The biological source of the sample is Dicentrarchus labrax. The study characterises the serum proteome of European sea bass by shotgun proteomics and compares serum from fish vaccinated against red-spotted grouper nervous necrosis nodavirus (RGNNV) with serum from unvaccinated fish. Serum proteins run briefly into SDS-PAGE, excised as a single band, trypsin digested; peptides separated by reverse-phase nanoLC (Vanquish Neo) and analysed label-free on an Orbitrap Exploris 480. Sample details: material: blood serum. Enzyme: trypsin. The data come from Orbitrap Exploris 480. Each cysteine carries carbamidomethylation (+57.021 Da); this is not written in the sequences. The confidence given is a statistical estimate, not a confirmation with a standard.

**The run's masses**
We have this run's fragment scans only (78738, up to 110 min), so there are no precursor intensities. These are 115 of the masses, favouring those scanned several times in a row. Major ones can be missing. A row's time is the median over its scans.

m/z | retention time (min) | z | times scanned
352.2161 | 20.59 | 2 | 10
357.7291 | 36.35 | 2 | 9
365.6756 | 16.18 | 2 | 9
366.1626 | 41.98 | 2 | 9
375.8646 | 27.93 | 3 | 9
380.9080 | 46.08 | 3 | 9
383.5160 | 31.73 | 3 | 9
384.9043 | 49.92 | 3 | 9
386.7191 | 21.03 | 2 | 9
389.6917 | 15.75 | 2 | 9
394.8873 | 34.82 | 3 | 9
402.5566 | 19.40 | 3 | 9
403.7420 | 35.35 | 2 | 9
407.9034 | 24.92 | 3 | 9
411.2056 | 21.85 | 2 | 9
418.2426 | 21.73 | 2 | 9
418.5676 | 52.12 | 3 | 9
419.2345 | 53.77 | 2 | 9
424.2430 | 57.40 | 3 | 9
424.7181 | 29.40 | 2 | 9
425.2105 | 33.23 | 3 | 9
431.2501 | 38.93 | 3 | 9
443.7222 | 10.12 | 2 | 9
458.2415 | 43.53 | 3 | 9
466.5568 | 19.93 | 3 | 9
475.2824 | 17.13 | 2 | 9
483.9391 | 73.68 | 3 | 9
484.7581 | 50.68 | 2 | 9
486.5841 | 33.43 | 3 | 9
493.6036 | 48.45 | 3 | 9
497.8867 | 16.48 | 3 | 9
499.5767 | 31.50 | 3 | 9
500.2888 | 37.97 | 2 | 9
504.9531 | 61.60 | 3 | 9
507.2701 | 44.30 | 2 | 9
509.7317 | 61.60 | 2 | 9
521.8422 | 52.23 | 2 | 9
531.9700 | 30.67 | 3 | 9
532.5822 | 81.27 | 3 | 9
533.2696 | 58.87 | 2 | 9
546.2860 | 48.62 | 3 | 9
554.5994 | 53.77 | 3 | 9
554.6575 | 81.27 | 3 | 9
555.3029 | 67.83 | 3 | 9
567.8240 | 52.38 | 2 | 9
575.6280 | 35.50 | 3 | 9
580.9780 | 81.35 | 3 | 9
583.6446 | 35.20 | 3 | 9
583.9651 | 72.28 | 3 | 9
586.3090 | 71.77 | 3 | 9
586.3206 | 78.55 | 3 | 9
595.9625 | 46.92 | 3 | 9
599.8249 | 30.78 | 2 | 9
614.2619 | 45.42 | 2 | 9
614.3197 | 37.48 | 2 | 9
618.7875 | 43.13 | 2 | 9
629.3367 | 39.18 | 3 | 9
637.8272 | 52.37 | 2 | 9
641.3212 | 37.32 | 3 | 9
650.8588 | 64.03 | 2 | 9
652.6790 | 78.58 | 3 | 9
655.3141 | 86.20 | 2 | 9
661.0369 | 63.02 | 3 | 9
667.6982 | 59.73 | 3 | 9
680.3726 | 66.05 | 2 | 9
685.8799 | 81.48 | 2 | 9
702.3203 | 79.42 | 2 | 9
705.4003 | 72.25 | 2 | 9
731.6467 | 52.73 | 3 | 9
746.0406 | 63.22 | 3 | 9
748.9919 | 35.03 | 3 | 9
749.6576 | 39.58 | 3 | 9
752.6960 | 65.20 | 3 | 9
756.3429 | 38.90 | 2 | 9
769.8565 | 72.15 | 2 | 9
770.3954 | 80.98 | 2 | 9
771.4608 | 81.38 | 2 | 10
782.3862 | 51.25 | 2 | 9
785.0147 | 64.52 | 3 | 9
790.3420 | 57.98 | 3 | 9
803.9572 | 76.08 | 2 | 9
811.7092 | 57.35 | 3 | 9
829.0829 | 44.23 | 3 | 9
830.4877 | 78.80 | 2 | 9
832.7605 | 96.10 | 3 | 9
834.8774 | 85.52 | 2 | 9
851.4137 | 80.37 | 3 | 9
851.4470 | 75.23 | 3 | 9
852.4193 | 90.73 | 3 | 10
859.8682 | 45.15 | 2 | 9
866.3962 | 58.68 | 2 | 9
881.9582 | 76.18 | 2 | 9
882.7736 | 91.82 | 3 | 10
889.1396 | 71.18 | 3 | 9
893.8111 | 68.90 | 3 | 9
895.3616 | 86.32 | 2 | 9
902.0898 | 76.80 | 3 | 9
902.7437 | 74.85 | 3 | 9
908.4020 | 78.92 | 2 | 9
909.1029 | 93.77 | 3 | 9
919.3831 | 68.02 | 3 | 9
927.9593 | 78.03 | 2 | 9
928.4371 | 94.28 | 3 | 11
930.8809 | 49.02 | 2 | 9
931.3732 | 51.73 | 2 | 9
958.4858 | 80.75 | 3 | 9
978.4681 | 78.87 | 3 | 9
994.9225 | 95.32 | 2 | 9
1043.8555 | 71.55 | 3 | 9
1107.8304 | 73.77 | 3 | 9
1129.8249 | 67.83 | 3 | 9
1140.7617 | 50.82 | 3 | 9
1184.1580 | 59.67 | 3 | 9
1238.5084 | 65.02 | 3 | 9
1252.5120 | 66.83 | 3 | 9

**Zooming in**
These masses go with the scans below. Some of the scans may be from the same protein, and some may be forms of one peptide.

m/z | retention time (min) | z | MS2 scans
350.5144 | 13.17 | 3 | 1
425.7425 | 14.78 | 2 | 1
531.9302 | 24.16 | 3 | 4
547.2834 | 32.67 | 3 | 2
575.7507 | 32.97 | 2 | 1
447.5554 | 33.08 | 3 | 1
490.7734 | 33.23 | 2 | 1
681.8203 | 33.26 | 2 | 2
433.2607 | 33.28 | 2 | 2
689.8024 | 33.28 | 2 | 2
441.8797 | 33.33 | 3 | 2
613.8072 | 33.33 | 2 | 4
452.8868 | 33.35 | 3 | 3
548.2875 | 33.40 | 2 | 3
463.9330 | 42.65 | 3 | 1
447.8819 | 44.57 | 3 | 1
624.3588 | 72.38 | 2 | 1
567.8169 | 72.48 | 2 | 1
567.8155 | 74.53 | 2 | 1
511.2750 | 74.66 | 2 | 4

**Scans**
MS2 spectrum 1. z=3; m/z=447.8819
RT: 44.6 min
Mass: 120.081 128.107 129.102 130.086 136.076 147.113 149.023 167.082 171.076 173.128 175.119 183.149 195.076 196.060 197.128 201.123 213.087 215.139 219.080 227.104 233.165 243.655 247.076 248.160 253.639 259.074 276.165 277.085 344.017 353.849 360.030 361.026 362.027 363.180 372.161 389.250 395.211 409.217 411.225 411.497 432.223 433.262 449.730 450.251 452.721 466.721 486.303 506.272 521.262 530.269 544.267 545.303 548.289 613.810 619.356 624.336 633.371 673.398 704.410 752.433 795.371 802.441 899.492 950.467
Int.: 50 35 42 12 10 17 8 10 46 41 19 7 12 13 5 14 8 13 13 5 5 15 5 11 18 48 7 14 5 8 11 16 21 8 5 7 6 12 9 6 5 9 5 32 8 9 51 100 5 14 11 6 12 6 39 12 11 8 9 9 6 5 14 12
Fragment ions: [(147.113, "y1 +K"), (248.160, "y2 +T"), (411.225, "y3 +Y"), (624.336, "y5 +NV"), (752.433, "y6 +K"), (433.262, "y7++ +I"), (548.289, "y9++ +DD"), (613.810, "y10++ +M"), (247.076, "b2 +N[+0.9840]M"), (129.102, "y1-H2O"), (130.086, "y1-NH3"), (219.080, "a2"), (136.076, "immonium Y")]
Sequence: N[+0.9840]MDDIKNVYTK
Conf.: probable

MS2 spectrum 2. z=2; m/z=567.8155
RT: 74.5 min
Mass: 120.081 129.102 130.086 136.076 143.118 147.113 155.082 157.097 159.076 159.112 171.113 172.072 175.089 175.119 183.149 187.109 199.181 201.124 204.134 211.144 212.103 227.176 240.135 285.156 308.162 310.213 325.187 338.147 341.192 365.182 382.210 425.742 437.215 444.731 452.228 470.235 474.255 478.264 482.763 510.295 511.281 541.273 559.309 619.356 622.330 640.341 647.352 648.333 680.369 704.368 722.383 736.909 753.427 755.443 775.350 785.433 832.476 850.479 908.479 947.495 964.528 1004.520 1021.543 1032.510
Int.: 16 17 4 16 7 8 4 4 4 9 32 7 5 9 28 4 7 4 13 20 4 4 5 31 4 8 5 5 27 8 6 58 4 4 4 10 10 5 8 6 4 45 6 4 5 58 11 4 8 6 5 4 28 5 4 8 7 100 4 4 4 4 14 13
Fragment ions: [(147.113, "y1 +K"), (204.134, "y2 +G"), (341.192, "y3 +H"), (470.235, "y4 +E"), (541.273, "y5 +A"), (640.341, "y6 +V"), (753.427, "y7 +L"), (850.479, "y8 +P"), (425.742, "y8++"), (964.528, "y9 +N"), (482.763, "y9++"), (1021.543, "y10 +G"), (171.113, "b2 +LG"), (285.156, "b3 +N"), (382.210, "b4 +P"), (129.102, "y1-H2O"), (130.086, "y1-NH3"), (187.109, "y2-NH3"), (452.228, "y4-H2O"), (622.330, "y6-H2O"), (947.495, "y9-NH3"), (474.255, "y9-NH3++"), (1004.520, "y10-NH3"), (365.182, "b4-NH3"), (478.264, "b5-NH3"), (143.118, "a2"), (559.309, "p-NH3++"), (172.072, "GN internal"), (183.149, "PL-CO internal"), (211.144, "PL internal"), (212.103, "NP internal"), (310.213, "PLV internal"), (325.187, "NPL internal"), (338.147, "AEH internal"), (437.215, "VAEH internal"), (510.295, "PLVAE internal"), (647.352, "PLVAEH internal")]
Sequence: LGNPLVAEHGK
Conf.: secure

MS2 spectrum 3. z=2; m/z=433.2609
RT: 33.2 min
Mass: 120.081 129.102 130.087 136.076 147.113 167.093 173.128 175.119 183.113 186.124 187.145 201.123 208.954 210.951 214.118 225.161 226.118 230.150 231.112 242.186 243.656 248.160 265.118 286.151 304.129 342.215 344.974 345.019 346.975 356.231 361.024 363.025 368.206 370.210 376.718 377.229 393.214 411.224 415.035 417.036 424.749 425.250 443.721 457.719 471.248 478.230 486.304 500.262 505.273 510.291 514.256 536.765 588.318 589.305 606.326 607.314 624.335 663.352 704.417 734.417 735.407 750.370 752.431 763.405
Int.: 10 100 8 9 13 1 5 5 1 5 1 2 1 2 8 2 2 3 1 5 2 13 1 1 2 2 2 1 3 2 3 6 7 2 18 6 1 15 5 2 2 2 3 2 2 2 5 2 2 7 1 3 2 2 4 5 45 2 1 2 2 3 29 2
Against scan 1, this peptide measures about 476.12 Da lighter. The peaks in common include scan 1's y1, y2, y3, y5 and y6.
Fragment ions: [(147.113, "y1 +K"), (248.160, "y2 +T"), (411.224, "y3 +Y"), (510.291, "y4 +V"), (624.335, "y5 +N"), (752.431, "y6 +K"), (376.718, "y6++"), (242.186, "b2 +IK"), (356.231, "b3 +N"), (129.102, "y1-H2O"), (130.087, "y1-NH3"), (230.150, "y2-H2O"), (393.214, "y3-H2O"), (606.326, "y5-H2O"), (607.314, "y5-NH3"), (734.417, "y6-H2O"), (735.407, "y6-NH3"), (368.206, "y6-NH3++"), (225.161, "b2-NH3"), (424.749, "p-NH3++"), (186.124, "NV-CO internal"), (214.118, "NV internal"), (265.118, "YT internal"), (342.215, "KNV internal"), (478.230, "NVYT internal"), (505.273, "KNVY internal"), (136.076, "immonium Y")]
Sequence: IKNVYTK
Conf.: secure

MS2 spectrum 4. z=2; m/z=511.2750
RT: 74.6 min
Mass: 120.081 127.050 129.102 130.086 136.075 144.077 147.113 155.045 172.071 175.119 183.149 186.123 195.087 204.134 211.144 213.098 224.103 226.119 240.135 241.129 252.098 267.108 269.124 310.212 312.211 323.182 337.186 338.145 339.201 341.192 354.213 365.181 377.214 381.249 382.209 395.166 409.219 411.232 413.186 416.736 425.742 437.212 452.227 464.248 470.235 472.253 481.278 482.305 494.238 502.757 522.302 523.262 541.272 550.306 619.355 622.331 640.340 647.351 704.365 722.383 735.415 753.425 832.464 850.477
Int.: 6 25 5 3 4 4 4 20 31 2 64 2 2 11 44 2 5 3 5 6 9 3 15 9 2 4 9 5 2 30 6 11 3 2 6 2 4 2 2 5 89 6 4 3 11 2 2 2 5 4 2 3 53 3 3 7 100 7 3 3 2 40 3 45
Against scan 2, this peptide measures about 113.08 Da lighter. The peaks in common include that scan's y2, y3, y4, y5, y6, y7, y8 and y8++. Moved by the same mass: scan 2's b3 to 172.071 (b2 here), b4 to 269.124 (b3 here).
Fragment ions: [(147.113, "y1 +K"), (204.134, "y2 +G"), (341.192, "y3 +H"), (470.235, "y4 +E"), (541.272, "y5 +A"), (640.340, "y6 +V"), (753.425, "y7 +L"), (377.214, "y7++"), (850.477, "y8 +P"), (425.742, "y8++"), (172.071, "b2 +GN"), (269.124, "b3 +P"), (382.209, "b4 +L"), (481.278, "b5 +V"), (129.102, "y1-H2O"), (130.086, "y1-NH3"), (186.123, "y2-H2O"), (323.182, "y3-H2O"), (452.227, "y4-H2O"), (523.262, "y5-H2O"), (622.331, "y6-H2O"), (735.415, "y7-H2O"), (832.464, "y8-H2O"), (416.736, "y8-H2O++"), (155.045, "b2-NH3"), (252.098, "b3-NH3"), (365.181, "b4-NH3"), (464.248, "b5-NH3"), (144.077, "a2"), (241.129, "a3"), (354.213, "a4"), (502.757, "p-NH3++"), (183.149, "PL-CO internal"), (195.087, "HG internal"), (211.144, "PL internal"), (267.108, "EH internal"), (310.212, "PLV internal"), (338.145, "AEH internal"), (381.249, "PLVA internal"), (395.166, "AEHG internal"), (437.212, "VAEH internal"), (647.351, "PLVAEH internal")]
Sequence: GNPLVAEHGK
Conf.: secure

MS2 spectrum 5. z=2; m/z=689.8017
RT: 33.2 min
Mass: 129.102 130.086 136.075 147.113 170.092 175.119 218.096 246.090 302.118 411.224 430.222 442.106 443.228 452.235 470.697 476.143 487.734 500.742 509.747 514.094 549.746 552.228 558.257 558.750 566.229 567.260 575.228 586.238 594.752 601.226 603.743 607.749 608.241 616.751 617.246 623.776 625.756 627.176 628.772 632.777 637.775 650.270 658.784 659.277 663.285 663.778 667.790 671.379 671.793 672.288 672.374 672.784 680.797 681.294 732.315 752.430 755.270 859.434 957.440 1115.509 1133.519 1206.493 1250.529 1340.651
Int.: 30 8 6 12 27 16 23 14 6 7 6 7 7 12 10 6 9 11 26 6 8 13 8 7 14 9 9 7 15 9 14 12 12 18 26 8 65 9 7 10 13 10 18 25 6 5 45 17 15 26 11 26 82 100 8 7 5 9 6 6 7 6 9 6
Against scan 1, the neutral mass is about 36.96 Da heavier. Shared peaks include that scan's y1, y3 and y6.
Fragment ions: [(147.113, "y1 +K"), (411.224, "y3 +YT"), (752.430, "y6 +KNV"), (509.747, "y8++ +D[+37.9469]I"), (1133.519, "y9 +D"), (567.260, "y9++"), (632.777, "y10++ +M"), (246.090, "b2 +NM"), (514.094, "b4 +DD[+37.9469]"), (627.176, "b5 +I"), (755.270, "b6 +K"), (566.229, "b9++ +NVY"), (616.751, "b10++ +T"), (129.102, "y1-H2O"), (130.086, "y1-NH3"), (500.742, "y8-H2O++"), (1115.509, "y9-H2O"), (558.257, "y9-H2O++"), (558.750, "y9-NH3++"), (623.776, "y10-H2O++"), (607.749, "b10-H2O++"), (608.241, "b10-NH3++"), (218.096, "a2"), (680.797, "p-H2O++"), (681.294, "p-NH3++"), (136.075, "immonium Y")]
Sequence: NMDDIKNVYTK and a calcium ion in place of two protons (+37.947 Da), position not fixed by the fragments
Conf.: probable

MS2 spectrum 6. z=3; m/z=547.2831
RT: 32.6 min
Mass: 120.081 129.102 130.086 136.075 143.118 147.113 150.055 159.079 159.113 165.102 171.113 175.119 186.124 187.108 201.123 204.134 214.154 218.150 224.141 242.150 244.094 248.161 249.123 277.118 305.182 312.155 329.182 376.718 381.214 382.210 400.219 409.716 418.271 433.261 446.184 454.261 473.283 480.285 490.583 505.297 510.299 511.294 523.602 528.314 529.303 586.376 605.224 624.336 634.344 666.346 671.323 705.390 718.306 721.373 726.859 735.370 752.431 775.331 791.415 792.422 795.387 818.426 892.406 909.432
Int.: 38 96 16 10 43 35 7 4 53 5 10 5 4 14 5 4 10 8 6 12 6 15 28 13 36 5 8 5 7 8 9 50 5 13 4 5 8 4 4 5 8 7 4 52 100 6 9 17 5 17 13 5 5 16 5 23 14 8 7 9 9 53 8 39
Relative to scan 1, this peptide measures about 298.20 Da heavier. The peaks in common include scan 1's y1, y2, y5, y6 and y7++.
Fragment ions: [(147.113, "y1 +K"), (248.161, "y2 +T"), (624.336, "y5 +NVY"), (752.431, "y6 +K"), (376.718, "y6++"), (433.261, "y7++ +I"), (671.323, "y11++"), (735.370, "y12++ +K"), (490.583, "y12+++"), (523.602, "y13+++ +V"), (171.113, "b2 +AV"), (775.331, "b7"), (129.102, "y1-H2O"), (130.086, "y1-NH3"), (726.859, "y12-NH3++"), (143.118, "a2"), (136.075, "immonium Y")]
Sequence: AVKN[+0.9840]MDDIKNVYTK
Conf.: probable

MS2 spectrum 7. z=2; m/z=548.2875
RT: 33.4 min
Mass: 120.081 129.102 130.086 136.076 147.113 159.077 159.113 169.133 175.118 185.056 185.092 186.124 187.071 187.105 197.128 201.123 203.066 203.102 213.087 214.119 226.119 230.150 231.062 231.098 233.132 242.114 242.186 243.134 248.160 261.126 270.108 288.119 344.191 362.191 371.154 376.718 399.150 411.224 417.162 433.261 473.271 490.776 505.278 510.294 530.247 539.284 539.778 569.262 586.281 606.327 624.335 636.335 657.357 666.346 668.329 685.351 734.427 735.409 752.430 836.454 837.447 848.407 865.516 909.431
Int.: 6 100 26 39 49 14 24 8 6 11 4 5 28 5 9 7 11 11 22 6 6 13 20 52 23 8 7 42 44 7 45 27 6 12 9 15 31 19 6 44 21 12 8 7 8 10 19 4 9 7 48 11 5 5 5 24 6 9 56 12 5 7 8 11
Compared with scan 3, this peptide measures about 230.05 Da heavier. Recurring here: scan 3's y1, y2, y3, y4, y5, y6 and y6++. Moved by the same mass: that scan's b3 to 586.281 (b5 here).
Fragment ions: [(147.113, "y1 +K"), (248.160, "y2 +T"), (411.224, "y3 +Y"), (510.294, "y4 +V"), (624.335, "y5 +N"), (752.430, "y6 +K"), (376.718, "y6++"), (865.516, "y7 +I"), (433.261, "y7++"), (490.776, "y8++ +D"), (231.062, "b2 +DD"), (586.281, "b5 +IKN"), (685.351, "b6 +V"), (848.407, "b7 +Y"), (129.102, "y1-H2O"), (130.086, "y1-NH3"), (230.150, "y2-H2O"), (606.327, "y5-H2O"), (735.409, "y6-NH3"), (569.262, "b5-NH3"), (668.329, "b6-NH3"), (203.066, "a2"), (657.357, "a6"), (539.284, "p-H2O++"), (539.778, "p-NH3++"), (186.124, "NV-CO internal"), (214.119, "NV internal"), (242.186, "IK internal"), (505.278, "KNVY internal"), (136.076, "immonium Y")]
Sequence: DDIKNVYTK
Conf.: secure

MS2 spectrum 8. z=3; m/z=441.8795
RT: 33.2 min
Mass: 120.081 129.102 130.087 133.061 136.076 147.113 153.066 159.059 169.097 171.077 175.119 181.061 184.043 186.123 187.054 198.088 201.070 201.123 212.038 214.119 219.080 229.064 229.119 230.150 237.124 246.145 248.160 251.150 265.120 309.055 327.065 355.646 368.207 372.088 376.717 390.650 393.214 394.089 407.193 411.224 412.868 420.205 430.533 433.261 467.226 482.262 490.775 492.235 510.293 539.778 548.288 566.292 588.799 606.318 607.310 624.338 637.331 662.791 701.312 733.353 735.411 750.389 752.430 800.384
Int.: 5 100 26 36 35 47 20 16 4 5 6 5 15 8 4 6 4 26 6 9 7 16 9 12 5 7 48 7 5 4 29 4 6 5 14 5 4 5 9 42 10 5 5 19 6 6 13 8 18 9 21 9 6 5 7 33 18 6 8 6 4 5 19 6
Compared with scan 1, this peptide measures about 18.01 Da lighter. Recurring here: that scan's y1, y2, y3, y5, y6, y7++ and y9++. Moved by the same mass: scan 1's b2 to 229.064.
Fragment ions: [(147.113, "y1 +K"), (248.160, "y2 +T"), (411.224, "y3 +Y"), (510.293, "y4 +V"), (624.338, "y5 +N"), (752.430, "y6 +K"), (376.717, "y6++"), (433.261, "y7++ +I"), (490.775, "y8++ +D"), (548.288, "y9++ +D"), (229.064, "b2 +N[-17.0265]M"), (129.102, "y1-H2O"), (130.087, "y1-NH3"), (230.150, "y2-H2O"), (393.214, "y3-H2O"), (607.310, "y5-NH3"), (735.411, "y6-NH3"), (368.207, "y6-NH3++"), (482.262, "y8-NH3++"), (539.778, "y9-NH3++"), (212.038, "b2-NH3"), (327.065, "b3-NH3"), (201.070, "a2"), (186.123, "NV-CO internal"), (201.123, "DI-CO internal"), (214.119, "NV internal"), (229.119, "DI internal"), (237.124, "YT-CO internal"), (265.120, "YT internal"), (136.076, "immonium Y")]
Sequence: N[-17.0265]MDDIKNVYTK
Conf.: favoured

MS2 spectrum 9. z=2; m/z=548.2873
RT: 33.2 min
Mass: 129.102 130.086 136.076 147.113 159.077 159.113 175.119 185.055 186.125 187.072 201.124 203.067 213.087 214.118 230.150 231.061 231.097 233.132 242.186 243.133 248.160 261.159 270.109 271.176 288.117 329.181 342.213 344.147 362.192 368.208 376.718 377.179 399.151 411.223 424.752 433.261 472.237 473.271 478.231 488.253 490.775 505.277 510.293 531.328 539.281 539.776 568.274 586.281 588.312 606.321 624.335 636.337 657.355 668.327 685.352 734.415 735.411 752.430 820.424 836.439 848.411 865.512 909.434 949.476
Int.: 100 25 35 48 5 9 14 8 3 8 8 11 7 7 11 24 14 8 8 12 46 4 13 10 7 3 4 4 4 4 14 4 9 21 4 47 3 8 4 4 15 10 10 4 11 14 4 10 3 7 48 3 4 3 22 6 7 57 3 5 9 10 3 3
Same precursor as scan 7 and at about the same time. Shared peaks include scan 7's y3, y4, y5, y6, y6++, y7, y7++ and y8++.
Fragment ions: [(147.113, "y1 +K"), (248.160, "y2 +T"), (411.223, "y3 +Y"), (510.293, "y4 +V"), (624.335, "y5 +N"), (752.430, "y6 +K"), (376.718, "y6++"), (865.512, "y7 +I"), (433.261, "y7++"), (490.775, "y8++ +D"), (231.061, "b2 +DD"), (344.147, "b3 +I"), (472.237, "b4 +K"), (586.281, "b5 +N"), (685.352, "b6 +V"), (848.411, "b7 +Y"), (129.102, "y1-H2O"), (130.086, "y1-NH3"), (230.150, "y2-H2O"), (606.321, "y5-H2O"), (734.415, "y6-H2O"), (735.411, "y6-NH3"), (368.208, "y6-NH3++"), (424.752, "y7-NH3++"), (568.274, "b5-H2O"), (668.327, "b6-NH3"), (203.067, "a2"), (657.355, "a6"), (820.424, "a7"), (539.281, "p-H2O++"), (539.776, "p-NH3++"), (186.125, "NV-CO internal"), (214.118, "NV internal"), (242.186, "IK internal"), (342.213, "KNV internal"), (377.179, "NVY internal"), (478.231, "NVYT internal"), (505.277, "KNVY internal"), (136.076, "immonium Y")]
Sequence: DDIKNVYTK
Conf.: secure

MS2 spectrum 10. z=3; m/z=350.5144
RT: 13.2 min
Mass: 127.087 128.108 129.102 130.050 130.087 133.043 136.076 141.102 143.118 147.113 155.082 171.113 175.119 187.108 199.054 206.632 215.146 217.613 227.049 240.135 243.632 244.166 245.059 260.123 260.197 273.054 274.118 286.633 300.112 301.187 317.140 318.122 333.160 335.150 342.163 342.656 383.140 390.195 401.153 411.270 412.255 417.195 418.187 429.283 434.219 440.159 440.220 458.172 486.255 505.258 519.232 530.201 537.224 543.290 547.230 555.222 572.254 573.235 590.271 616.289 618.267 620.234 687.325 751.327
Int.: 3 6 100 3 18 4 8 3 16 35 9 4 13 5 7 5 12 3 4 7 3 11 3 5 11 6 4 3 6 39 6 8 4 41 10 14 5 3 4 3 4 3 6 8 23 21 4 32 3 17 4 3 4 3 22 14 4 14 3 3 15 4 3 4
Compared with scan 6, this peptide measures about 590.31 Da lighter. Shared peaks include scan 6's b2 and y1. Moved by the same mass, divided by the ion's charge: that scan's y12++ to 440.220 (y7++ here).
Fragment ions: [(147.113, "y1 +K"), (260.197, "y2 +I"), (751.327, "y6"), (440.220, "y7++ +K"), (171.113, "b2 +AV"), (129.102, "y1-H2O"), (130.087, "y1-NH3"), (141.102, "b3-H2O++"), (143.118, "a2")]
Sequence: AVKNM[+15.9949]DDIK
Conf.: probable

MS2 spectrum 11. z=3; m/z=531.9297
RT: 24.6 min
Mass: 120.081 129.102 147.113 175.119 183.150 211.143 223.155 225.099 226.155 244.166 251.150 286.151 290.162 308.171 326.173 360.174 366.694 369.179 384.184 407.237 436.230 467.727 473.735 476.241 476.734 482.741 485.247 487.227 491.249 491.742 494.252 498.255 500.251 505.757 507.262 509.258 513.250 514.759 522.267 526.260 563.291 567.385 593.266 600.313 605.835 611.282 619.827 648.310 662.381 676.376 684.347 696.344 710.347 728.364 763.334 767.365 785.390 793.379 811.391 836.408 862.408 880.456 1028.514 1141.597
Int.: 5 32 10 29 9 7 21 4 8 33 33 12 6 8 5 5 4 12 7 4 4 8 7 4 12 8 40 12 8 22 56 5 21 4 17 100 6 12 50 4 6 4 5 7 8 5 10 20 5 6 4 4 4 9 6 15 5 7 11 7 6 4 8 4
Fragment ions: [(175.119, "y1 +R"), (436.230, "y3 +NF"), (648.310, "y5 +PD"), (763.334, "y6 +D"), (862.408, "y7 +V"), (225.099, "b2 +HS"), (366.694, "b6++"), (473.735, "b8++ +VD"), (522.267, "b9++ +P"), (526.260, "p-NH3+++"), (120.081, "immonium F")]
Sequence: HSEKIHVDPDNFR
Conf.: uncertain
Alternative assignments: HSEKLHVDPDNFR - uncertain
Probable second peptide in the scan: SRQDIQGKDPIIPK, charge 3, m/z 532.30; its peaks: y1 147.113, y2 244.166, b4 487.227, y5 567.385, b5 600.313, b6 728.364, b7 785.390, b9 1028.514

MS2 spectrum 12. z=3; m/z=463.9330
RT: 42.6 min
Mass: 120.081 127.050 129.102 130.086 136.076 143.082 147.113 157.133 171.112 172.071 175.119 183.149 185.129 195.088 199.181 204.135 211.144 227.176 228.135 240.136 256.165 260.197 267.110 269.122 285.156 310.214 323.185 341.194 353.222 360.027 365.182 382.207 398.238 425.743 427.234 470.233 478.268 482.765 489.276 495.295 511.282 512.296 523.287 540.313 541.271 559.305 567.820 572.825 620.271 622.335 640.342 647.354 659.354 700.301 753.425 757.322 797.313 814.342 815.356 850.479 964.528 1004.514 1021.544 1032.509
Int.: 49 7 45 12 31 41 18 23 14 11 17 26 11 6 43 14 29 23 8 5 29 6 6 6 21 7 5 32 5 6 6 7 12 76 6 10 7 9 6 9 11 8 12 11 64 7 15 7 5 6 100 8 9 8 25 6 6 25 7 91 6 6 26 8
Relative to scan 2, the neutral mass is about 255.16 Da heavier. Recurring here: that scan's y5, y6, y7, y8, y8++, y9, y9++ and y10. Shifted by that mass: scan 2's b3 to 540.313 (b6 here).
Fragment ions: [(147.113, "y1 +K"), (204.135, "y2 +G"), (341.194, "y3 +H"), (470.233, "y4 +E"), (541.271, "y5 +A"), (640.342, "y6 +V"), (753.425, "y7 +L"), (850.479, "y8 +P"), (425.743, "y8++"), (964.528, "y9 +N"), (482.765, "y9++"), (1021.544, "y10 +G"), (511.282, "y10++"), (567.820, "y11++ +L"), (143.082, "b2 +AA"), (256.165, "b3 +I"), (540.313, "b6 +LGN"), (622.335, "b13++"), (129.102, "y1-H2O"), (130.086, "y1-NH3"), (323.185, "y3-H2O"), (1004.514, "y10-NH3"), (559.305, "y11-NH3++"), (523.287, "b6-NH3"), (157.133, "AI-CO internal"), (171.112, "LG internal"), (172.071, "GN internal"), (183.149, "PL-CO internal"), (185.129, "AI internal"), (195.088, "HG internal"), (199.181, "IL-CO internal"), (211.144, "PL internal"), (227.176, "IL internal"), (267.110, "EH internal"), (269.122, "GNP internal"), (285.156, "LGN internal"), (310.214, "PLV internal"), (382.207, "LGNP internal"), (398.238, "ILGN internal"), (647.354, "PLVAEH internal")]
Sequence: AAILGNPLVAEHGK
Conf.: secure

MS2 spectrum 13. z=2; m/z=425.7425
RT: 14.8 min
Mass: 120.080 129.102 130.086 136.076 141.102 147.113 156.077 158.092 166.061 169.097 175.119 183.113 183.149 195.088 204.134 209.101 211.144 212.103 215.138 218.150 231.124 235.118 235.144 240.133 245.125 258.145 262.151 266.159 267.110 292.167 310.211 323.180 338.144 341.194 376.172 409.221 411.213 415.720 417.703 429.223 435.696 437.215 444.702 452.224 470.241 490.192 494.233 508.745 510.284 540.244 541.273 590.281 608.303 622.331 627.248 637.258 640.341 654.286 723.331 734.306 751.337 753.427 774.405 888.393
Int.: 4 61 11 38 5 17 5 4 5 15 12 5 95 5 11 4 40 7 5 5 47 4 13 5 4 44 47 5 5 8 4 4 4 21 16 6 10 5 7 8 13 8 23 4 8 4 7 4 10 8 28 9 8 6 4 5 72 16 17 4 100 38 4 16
Relative to scan 4, the neutral mass is about 171.06 Da lighter. The peaks in common include scan 4's y1, y2, y3, y5, y6 and y7. Shifted by that mass: scan 4's b4 to 211.144 (b2 here), b5 to 310.211 (b3 here).
Fragment ions: [(147.113, "y1 +K"), (204.134, "y2 +G"), (341.194, "y3 +H"), (541.273, "y5 +AE"), (640.341, "y6 +V"), (753.427, "y7 +L"), (211.144, "b2 +PL"), (310.211, "b3 +V"), (129.102, "y1-H2O"), (130.086, "y1-NH3"), (452.224, "y4-H2O"), (622.331, "y6-H2O"), (183.149, "a2"), (338.144, "AEH internal"), (437.215, "VAEH internal")]
Sequence: PLVAEHGK
Conf.: secure

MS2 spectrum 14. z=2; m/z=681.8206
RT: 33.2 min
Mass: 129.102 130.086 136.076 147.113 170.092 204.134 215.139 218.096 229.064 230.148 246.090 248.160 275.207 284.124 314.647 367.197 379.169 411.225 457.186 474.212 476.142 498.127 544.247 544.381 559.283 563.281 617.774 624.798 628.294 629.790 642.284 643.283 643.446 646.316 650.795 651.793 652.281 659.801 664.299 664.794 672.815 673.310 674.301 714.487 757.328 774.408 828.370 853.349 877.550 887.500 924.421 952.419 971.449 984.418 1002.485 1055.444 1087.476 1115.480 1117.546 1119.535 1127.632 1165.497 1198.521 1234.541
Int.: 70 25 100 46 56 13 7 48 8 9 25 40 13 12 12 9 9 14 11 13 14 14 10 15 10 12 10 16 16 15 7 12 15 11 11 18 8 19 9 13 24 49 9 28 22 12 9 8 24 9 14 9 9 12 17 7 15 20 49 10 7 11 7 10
Fragment ions: no assignments
Sequence: none found

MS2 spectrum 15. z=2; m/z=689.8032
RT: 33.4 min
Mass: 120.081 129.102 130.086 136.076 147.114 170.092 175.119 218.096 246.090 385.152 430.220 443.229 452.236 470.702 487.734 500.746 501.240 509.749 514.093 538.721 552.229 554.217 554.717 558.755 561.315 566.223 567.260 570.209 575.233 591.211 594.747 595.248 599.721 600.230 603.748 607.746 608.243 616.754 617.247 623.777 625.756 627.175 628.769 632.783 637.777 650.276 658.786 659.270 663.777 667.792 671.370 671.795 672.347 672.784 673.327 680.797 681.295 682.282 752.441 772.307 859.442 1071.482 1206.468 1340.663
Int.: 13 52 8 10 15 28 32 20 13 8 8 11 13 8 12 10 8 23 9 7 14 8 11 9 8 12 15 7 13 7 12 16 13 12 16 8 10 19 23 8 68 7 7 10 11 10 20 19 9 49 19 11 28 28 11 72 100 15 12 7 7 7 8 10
The same precursor as scan 5 and at about the same time. Recurring here: that scan's b5, b9++, b10++, y1, y6, y8++, y9++ and y10++.
Fragment ions: [(147.114, "y1 +K"), (752.441, "y6"), (509.749, "y8++ +D[+37.9469]I"), (567.260, "y9++ +D"), (632.783, "y10++ +M"), (246.090, "b2 +NM"), (514.093, "b4 +DD[+37.9469]"), (627.175, "b5 +I"), (566.223, "b9++"), (616.754, "b10++ +T"), (129.102, "y1-H2O"), (130.086, "y1-NH3"), (500.746, "y8-H2O++"), (501.240, "y8-NH3++"), (558.755, "y9-NH3++"), (623.777, "y10-H2O++"), (607.746, "b10-H2O++"), (608.243, "b10-NH3++"), (218.096, "a2"), (680.797, "p-H2O++"), (681.295, "p-NH3++"), (136.076, "immonium Y")]
Sequence: NMDDIKNVYTK, carrying a calcium ion in place of two protons (+37.947 Da) at an undetermined site
Conf.: probable

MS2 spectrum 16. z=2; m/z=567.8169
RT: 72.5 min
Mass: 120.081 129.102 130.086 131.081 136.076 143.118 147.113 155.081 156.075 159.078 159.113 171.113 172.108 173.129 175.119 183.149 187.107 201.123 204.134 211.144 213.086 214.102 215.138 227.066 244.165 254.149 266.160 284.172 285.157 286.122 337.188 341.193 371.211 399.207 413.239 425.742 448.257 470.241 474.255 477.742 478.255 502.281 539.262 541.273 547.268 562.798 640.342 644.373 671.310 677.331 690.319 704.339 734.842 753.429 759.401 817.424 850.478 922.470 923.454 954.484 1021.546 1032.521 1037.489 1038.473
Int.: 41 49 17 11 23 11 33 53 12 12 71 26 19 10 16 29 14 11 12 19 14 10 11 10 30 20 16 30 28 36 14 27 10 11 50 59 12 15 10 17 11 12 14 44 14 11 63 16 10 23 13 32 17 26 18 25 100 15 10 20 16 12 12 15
The same precursor as scan 2, but 2 min earlier. Recurring here: that scan's y3, y4, y5, y6, y7, y8, y8++ and y10.
Fragment ions: [(147.113, "y1 +K"), (204.134, "y2 +G"), (341.193, "y3 +H"), (470.241, "y4 +E"), (541.273, "y5 +A"), (640.342, "y6 +V"), (753.429, "y7 +L"), (850.478, "y8 +P"), (425.742, "y8++"), (1021.546, "y10 +GN"), (171.113, "b2 +LG"), (285.157, "b3 +N"), (129.102, "y1-H2O"), (130.086, "y1-NH3"), (187.107, "y2-NH3"), (474.255, "y9-NH3++"), (143.118, "a2"), (413.239, "LVAE internal")]
Sequence: LGNPLVAEHGK
Conf.: secure

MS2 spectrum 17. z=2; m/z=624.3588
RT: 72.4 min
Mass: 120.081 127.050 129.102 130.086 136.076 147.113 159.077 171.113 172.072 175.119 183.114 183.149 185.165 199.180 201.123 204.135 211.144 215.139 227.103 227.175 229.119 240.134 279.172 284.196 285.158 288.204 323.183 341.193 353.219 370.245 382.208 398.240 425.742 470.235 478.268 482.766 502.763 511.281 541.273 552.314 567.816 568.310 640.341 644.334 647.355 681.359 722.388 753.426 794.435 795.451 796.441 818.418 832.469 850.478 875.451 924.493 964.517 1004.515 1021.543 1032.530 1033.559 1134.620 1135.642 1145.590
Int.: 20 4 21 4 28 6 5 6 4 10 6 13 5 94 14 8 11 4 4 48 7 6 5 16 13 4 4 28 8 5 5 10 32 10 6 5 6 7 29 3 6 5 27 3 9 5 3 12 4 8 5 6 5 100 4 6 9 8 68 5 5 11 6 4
Against scan 16, the neutral mass is about 113.08 Da heavier. Shared peaks include scan 16's y3, y4, y5, y6, y7, y8, y8++ and y10. Shifted by that mass: scan 16's b2 to 284.196 (b3 here), b3 to 398.240 (b4 here).
Fragment ions: [(147.113, "y1 +K"), (204.135, "y2 +G"), (341.193, "y3 +H"), (470.235, "y4 +E"), (541.273, "y5 +A"), (640.341, "y6 +V"), (753.426, "y7 +L"), (850.478, "y8 +P"), (425.742, "y8++"), (964.517, "y9 +N"), (482.766, "y9++"), (1021.543, "y10 +G"), (1134.620, "y11 +L"), (567.816, "y11++"), (227.175, "b2 +IL"), (284.196, "b3 +G"), (398.240, "b4 +N"), (129.102, "y1-H2O"), (130.086, "y1-NH3"), (323.183, "y3-H2O"), (832.469, "y8-H2O"), (1004.515, "y10-NH3"), (502.763, "y10-NH3++"), (478.268, "b5-NH3"), (199.180, "a2"), (370.245, "a4"), (171.113, "LG internal"), (172.072, "GN internal"), (183.149, "PL-CO internal"), (211.144, "PL internal"), (285.158, "LGN internal"), (382.208, "LGNP internal"), (647.355, "PLVAEH internal")]
Sequence: ILGNPLVAEHGK
Conf.: secure

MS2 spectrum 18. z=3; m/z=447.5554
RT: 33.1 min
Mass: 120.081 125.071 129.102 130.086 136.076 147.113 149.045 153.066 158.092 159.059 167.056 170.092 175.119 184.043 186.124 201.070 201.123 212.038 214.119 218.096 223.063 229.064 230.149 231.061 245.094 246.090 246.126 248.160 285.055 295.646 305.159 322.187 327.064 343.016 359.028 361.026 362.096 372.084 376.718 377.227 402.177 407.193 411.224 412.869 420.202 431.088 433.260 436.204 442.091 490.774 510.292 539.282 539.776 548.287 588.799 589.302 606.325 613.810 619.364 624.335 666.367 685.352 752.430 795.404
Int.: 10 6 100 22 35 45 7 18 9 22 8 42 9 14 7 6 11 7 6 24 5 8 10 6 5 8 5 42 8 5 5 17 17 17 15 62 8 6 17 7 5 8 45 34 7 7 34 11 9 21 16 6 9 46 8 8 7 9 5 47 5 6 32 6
Relative to scan 1, the neutral mass is about 0.98 Da lighter. The peaks in common include scan 1's y1, y2, y3, y5, y6, y7++, y9++ and y10++. Moved by the same mass: that scan's b2 to 246.090.
Fragment ions: [(147.113, "y1 +K"), (248.160, "y2 +T"), (411.224, "y3 +Y"), (510.292, "y4 +V"), (624.335, "y5 +N"), (752.430, "y6 +K"), (376.718, "y6++"), (433.260, "y7++ +I"), (490.774, "y8++ +D"), (548.287, "y9++ +D"), (613.810, "y10++ +M"), (246.090, "b2 +NM"), (129.102, "y1-H2O"), (130.086, "y1-NH3"), (230.149, "y2-H2O"), (606.325, "y5-H2O"), (539.282, "y9-H2O++"), (539.776, "y9-NH3++"), (229.064, "b2-NH3"), (218.096, "a2"), (186.124, "NV-CO internal"), (214.119, "NV internal"), (231.061, "DD internal"), (136.076, "immonium Y")]
Sequence: NMDDIKNVYTK
Conf.: secure

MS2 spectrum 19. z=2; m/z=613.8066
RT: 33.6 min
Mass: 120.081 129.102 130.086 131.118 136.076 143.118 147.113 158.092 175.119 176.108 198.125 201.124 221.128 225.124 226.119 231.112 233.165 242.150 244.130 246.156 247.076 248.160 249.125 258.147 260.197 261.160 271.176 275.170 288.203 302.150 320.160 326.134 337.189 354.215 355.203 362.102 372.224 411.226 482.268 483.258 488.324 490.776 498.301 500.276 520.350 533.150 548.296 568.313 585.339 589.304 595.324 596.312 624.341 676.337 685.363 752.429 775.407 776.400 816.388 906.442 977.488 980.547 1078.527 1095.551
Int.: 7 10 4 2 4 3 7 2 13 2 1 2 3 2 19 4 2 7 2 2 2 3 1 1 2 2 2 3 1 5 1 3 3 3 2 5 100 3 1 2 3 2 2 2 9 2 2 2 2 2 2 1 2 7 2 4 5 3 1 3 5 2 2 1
Relative to scan 18, this peptide measures about 114.05 Da lighter. Shared peaks include that scan's y1, y2, y3, y5, y6, y8++ and y9++.
Fragment ions: [(147.113, "y1 +K"), (248.160, "y2 +T"), (411.226, "y3 +Y"), (624.341, "y5 +NV"), (752.429, "y6 +K"), (980.547, "y8 +DI"), (490.776, "y8++"), (1095.551, "y9 +D"), (548.296, "y9++"), (247.076, "b2 +MD"), (362.102, "b3 +D"), (302.150, "b5++ +IK"), (816.388, "b7 +NV"), (129.102, "y1-H2O"), (130.086, "y1-NH3"), (482.268, "y8-NH3++"), (1078.527, "y9-NH3"), (136.076, "immonium Y")]
Sequence: MDDIKNVYTK
Conf.: secure

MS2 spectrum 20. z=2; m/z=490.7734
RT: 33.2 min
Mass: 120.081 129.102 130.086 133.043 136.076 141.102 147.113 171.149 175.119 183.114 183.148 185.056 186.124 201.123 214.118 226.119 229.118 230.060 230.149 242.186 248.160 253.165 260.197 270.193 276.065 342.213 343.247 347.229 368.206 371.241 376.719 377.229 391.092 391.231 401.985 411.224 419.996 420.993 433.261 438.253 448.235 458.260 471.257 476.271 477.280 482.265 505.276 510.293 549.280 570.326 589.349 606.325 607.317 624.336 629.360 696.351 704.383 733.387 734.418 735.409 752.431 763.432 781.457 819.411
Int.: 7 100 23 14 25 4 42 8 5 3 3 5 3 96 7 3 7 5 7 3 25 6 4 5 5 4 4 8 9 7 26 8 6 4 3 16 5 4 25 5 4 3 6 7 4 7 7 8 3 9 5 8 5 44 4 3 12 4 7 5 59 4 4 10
Against scan 3, the neutral mass is about 115.02 Da heavier. Recurring here: that scan's y1, y2, y3, y4, y5, y6 and y6++. Moved by the same mass: that scan's b3 to 471.257 (b4 here).
Fragment ions: [(147.113, "y1 +K"), (248.160, "y2 +T"), (411.224, "y3 +Y"), (510.293, "y4 +V"), (624.336, "y5 +N"), (752.431, "y6 +K"), (376.719, "y6++"), (433.261, "y7++ +I"), (229.118, "b2 +DI"), (471.257, "b4 +KN"), (570.326, "b5 +V"), (733.387, "b6 +Y"), (129.102, "y1-H2O"), (130.086, "y1-NH3"), (230.149, "y2-H2O"), (606.325, "y5-H2O"), (734.418, "y6-H2O"), (735.409, "y6-NH3"), (368.206, "y6-NH3++"), (201.123, "a2"), (482.265, "p-NH3++"), (186.124, "NV-CO internal"), (214.118, "NV internal"), (242.186, "IK internal"), (342.213, "KNV internal"), (505.276, "KNVY internal"), (136.076, "immonium Y")]
Sequence: DIKNVYTK
Conf.: secure

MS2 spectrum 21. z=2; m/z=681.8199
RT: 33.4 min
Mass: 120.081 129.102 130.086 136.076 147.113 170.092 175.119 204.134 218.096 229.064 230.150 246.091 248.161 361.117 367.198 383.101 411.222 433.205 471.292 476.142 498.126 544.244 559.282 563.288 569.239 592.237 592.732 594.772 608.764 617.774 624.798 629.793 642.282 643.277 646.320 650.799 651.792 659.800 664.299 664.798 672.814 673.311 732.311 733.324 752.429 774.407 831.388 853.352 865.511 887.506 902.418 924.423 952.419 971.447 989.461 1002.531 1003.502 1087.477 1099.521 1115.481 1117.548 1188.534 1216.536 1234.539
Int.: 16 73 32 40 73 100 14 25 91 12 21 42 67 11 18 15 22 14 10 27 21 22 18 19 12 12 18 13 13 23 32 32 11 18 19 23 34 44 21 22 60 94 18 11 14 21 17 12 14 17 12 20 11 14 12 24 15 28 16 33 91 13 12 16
Against scan 18, the neutral mass is about 21.98 Da heavier. The peaks in common include scan 18's b2, y1, y2, y3 and y6. Moved by the same mass, divided by the ion's charge: that scan's y9++ to 559.282, y10++ to 624.798.
Fragment ions: [(147.113, "y1 +K"), (248.161, "y2 +T"), (411.222, "y3 +Y"), (752.429, "y6 +KNV"), (865.511, "y7 +I"), (1002.531, "y8 +D[+21.9819]"), (1117.548, "y9 +D"), (559.282, "y9++"), (624.798, "y10++ +M"), (246.091, "b2 +NM"), (361.117, "b3 +D"), (498.126, "b4 +D[+21.9819]"), (853.352, "b7 +IKN"), (952.419, "b8 +V"), (1115.481, "b9 +Y"), (1216.536, "b10 +T"), (608.764, "b10++"), (129.102, "y1-H2O"), (130.086, "y1-NH3"), (230.150, "y2-H2O"), (229.064, "b2-NH3"), (218.096, "a2"), (924.423, "a8"), (1188.534, "a10"), (672.814, "p-H2O++"), (673.311, "p-NH3++"), (136.076, "immonium Y")]
Sequence: NMDDIKNVYTK plus a sodium ion in place of a proton (+21.982 Da), site not determined
Conf.: probable

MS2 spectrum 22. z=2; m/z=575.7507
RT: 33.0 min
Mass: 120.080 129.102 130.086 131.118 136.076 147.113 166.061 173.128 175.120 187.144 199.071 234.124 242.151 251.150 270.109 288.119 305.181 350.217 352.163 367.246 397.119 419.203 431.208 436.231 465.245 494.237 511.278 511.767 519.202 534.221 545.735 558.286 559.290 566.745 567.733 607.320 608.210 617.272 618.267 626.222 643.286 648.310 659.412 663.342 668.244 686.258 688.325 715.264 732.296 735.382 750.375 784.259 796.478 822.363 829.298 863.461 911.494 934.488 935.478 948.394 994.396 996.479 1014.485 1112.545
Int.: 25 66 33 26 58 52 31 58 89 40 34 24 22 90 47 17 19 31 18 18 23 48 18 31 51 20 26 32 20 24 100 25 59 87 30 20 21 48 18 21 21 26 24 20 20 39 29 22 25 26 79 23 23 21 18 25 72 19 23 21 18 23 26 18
Fragment ions: [(175.120, "y1 +R"), (436.231, "y3 +NF"), (686.258, "y5 +PD[+37.9469]"), (519.202, "y8++ +HVD"), (251.150, "b2 +IH"), (350.217, "b3 +V"), (465.245, "b4 +D"), (715.264, "b6 +PD[+37.9469]"), (419.203, "y3-NH3"), (668.244, "y5-H2O"), (784.259, "y6-NH3"), (566.745, "p-H2O++"), (352.163, "HVD internal"), (120.080, "immonium F")]
Sequence: IHVDPDNFR with a calcium ion in place of two protons (+37.947 Da) (unlocalised)
Conf.: probable
Alternative assignments: LHVDPDNFR and a calcium ion in place of two protons (+37.947 Da), position not fixed by the fragments - outside chance

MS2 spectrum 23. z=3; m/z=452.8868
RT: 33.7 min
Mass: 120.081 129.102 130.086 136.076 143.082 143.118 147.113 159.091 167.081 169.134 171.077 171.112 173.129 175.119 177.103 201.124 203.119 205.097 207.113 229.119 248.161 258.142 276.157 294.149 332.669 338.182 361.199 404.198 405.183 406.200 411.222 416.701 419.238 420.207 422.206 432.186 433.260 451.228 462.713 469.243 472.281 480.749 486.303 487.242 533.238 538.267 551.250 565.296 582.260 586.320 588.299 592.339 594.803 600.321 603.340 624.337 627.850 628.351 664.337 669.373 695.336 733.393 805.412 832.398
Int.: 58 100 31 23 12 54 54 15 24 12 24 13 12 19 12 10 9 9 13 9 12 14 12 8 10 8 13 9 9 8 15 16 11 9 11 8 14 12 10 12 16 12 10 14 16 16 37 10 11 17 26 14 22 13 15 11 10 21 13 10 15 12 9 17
Relative to scan 18, this peptide measures about 15.99 Da heavier. The peaks in common include scan 18's y1, y2, y3, y5 and y7++.
Fragment ions: [(147.113, "y1 +K"), (248.161, "y2 +T"), (411.222, "y3 +Y"), (624.337, "y5 +NV"), (433.260, "y7++ +IK"), (129.102, "y1-H2O"), (130.086, "y1-NH3"), (136.076, "immonium Y")]
Sequence: NM[+15.9949]DDIKNVYTK
Conf.: probable

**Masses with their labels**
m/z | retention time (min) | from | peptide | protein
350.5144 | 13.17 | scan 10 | AVKNM[+15.9949]DDIK | hbba1
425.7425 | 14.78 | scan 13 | PLVAEHGK | hbba1
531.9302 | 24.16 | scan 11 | HSEKIHVDPDNFR (I or L uncertain) | hbba1
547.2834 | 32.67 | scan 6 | AVKN[+0.9840]MDDIKNVYTK | hbba1
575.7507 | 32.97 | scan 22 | IHVDPDNFR plus a calcium ion in place of two protons (+37.947 Da), site not determined | hbba1
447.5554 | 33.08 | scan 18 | NMDDIKNVYTK | hbba1
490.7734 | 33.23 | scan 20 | DIKNVYTK | hbba1
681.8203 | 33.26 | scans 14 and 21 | NMDDIKNVYTK + a sodium ion in place of a proton (+21.982 Da) (site open) | hbba1
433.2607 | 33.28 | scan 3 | IKNVYTK | hbba1
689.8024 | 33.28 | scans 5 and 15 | NMDDIKNVYTK with a calcium ion in place of two protons (+37.947 Da) (unlocalised) | hbba1
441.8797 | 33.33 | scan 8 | N[-17.0265]MDDIKNVYTK (uncertain) | hbba1, if the peptide is right
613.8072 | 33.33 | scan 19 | MDDIKNVYTK | hbba1
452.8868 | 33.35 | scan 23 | NM[+15.9949]DDIKNVYTK | hbba1
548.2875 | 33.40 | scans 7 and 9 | DDIKNVYTK | hbba1
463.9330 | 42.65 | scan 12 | AAILGNPLVAEHGK | hbba1
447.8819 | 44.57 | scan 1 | N[+0.9840]MDDIKNVYTK | hbba1
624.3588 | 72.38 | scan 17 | ILGNPLVAEHGK | hbba1
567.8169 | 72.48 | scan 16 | LGNPLVAEHGK | hbba1
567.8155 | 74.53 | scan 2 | LGNPLVAEHGK | hbba1
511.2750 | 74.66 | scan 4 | GNPLVAEHGK | hbba1

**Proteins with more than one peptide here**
- Scans 1, 2, 3, 4, 5, 6, 7, 9, 10, 11, 12, 13, 15, 16, 17, 18, 19, 20, 21, 22 and 23: 14 peptides of Ba1 globin, like (hbba1, A0A8C4DPK7). These scans cover residues 53-66, 75-88 and 93-105 of its 175 residues. Scan 8 may belong here too.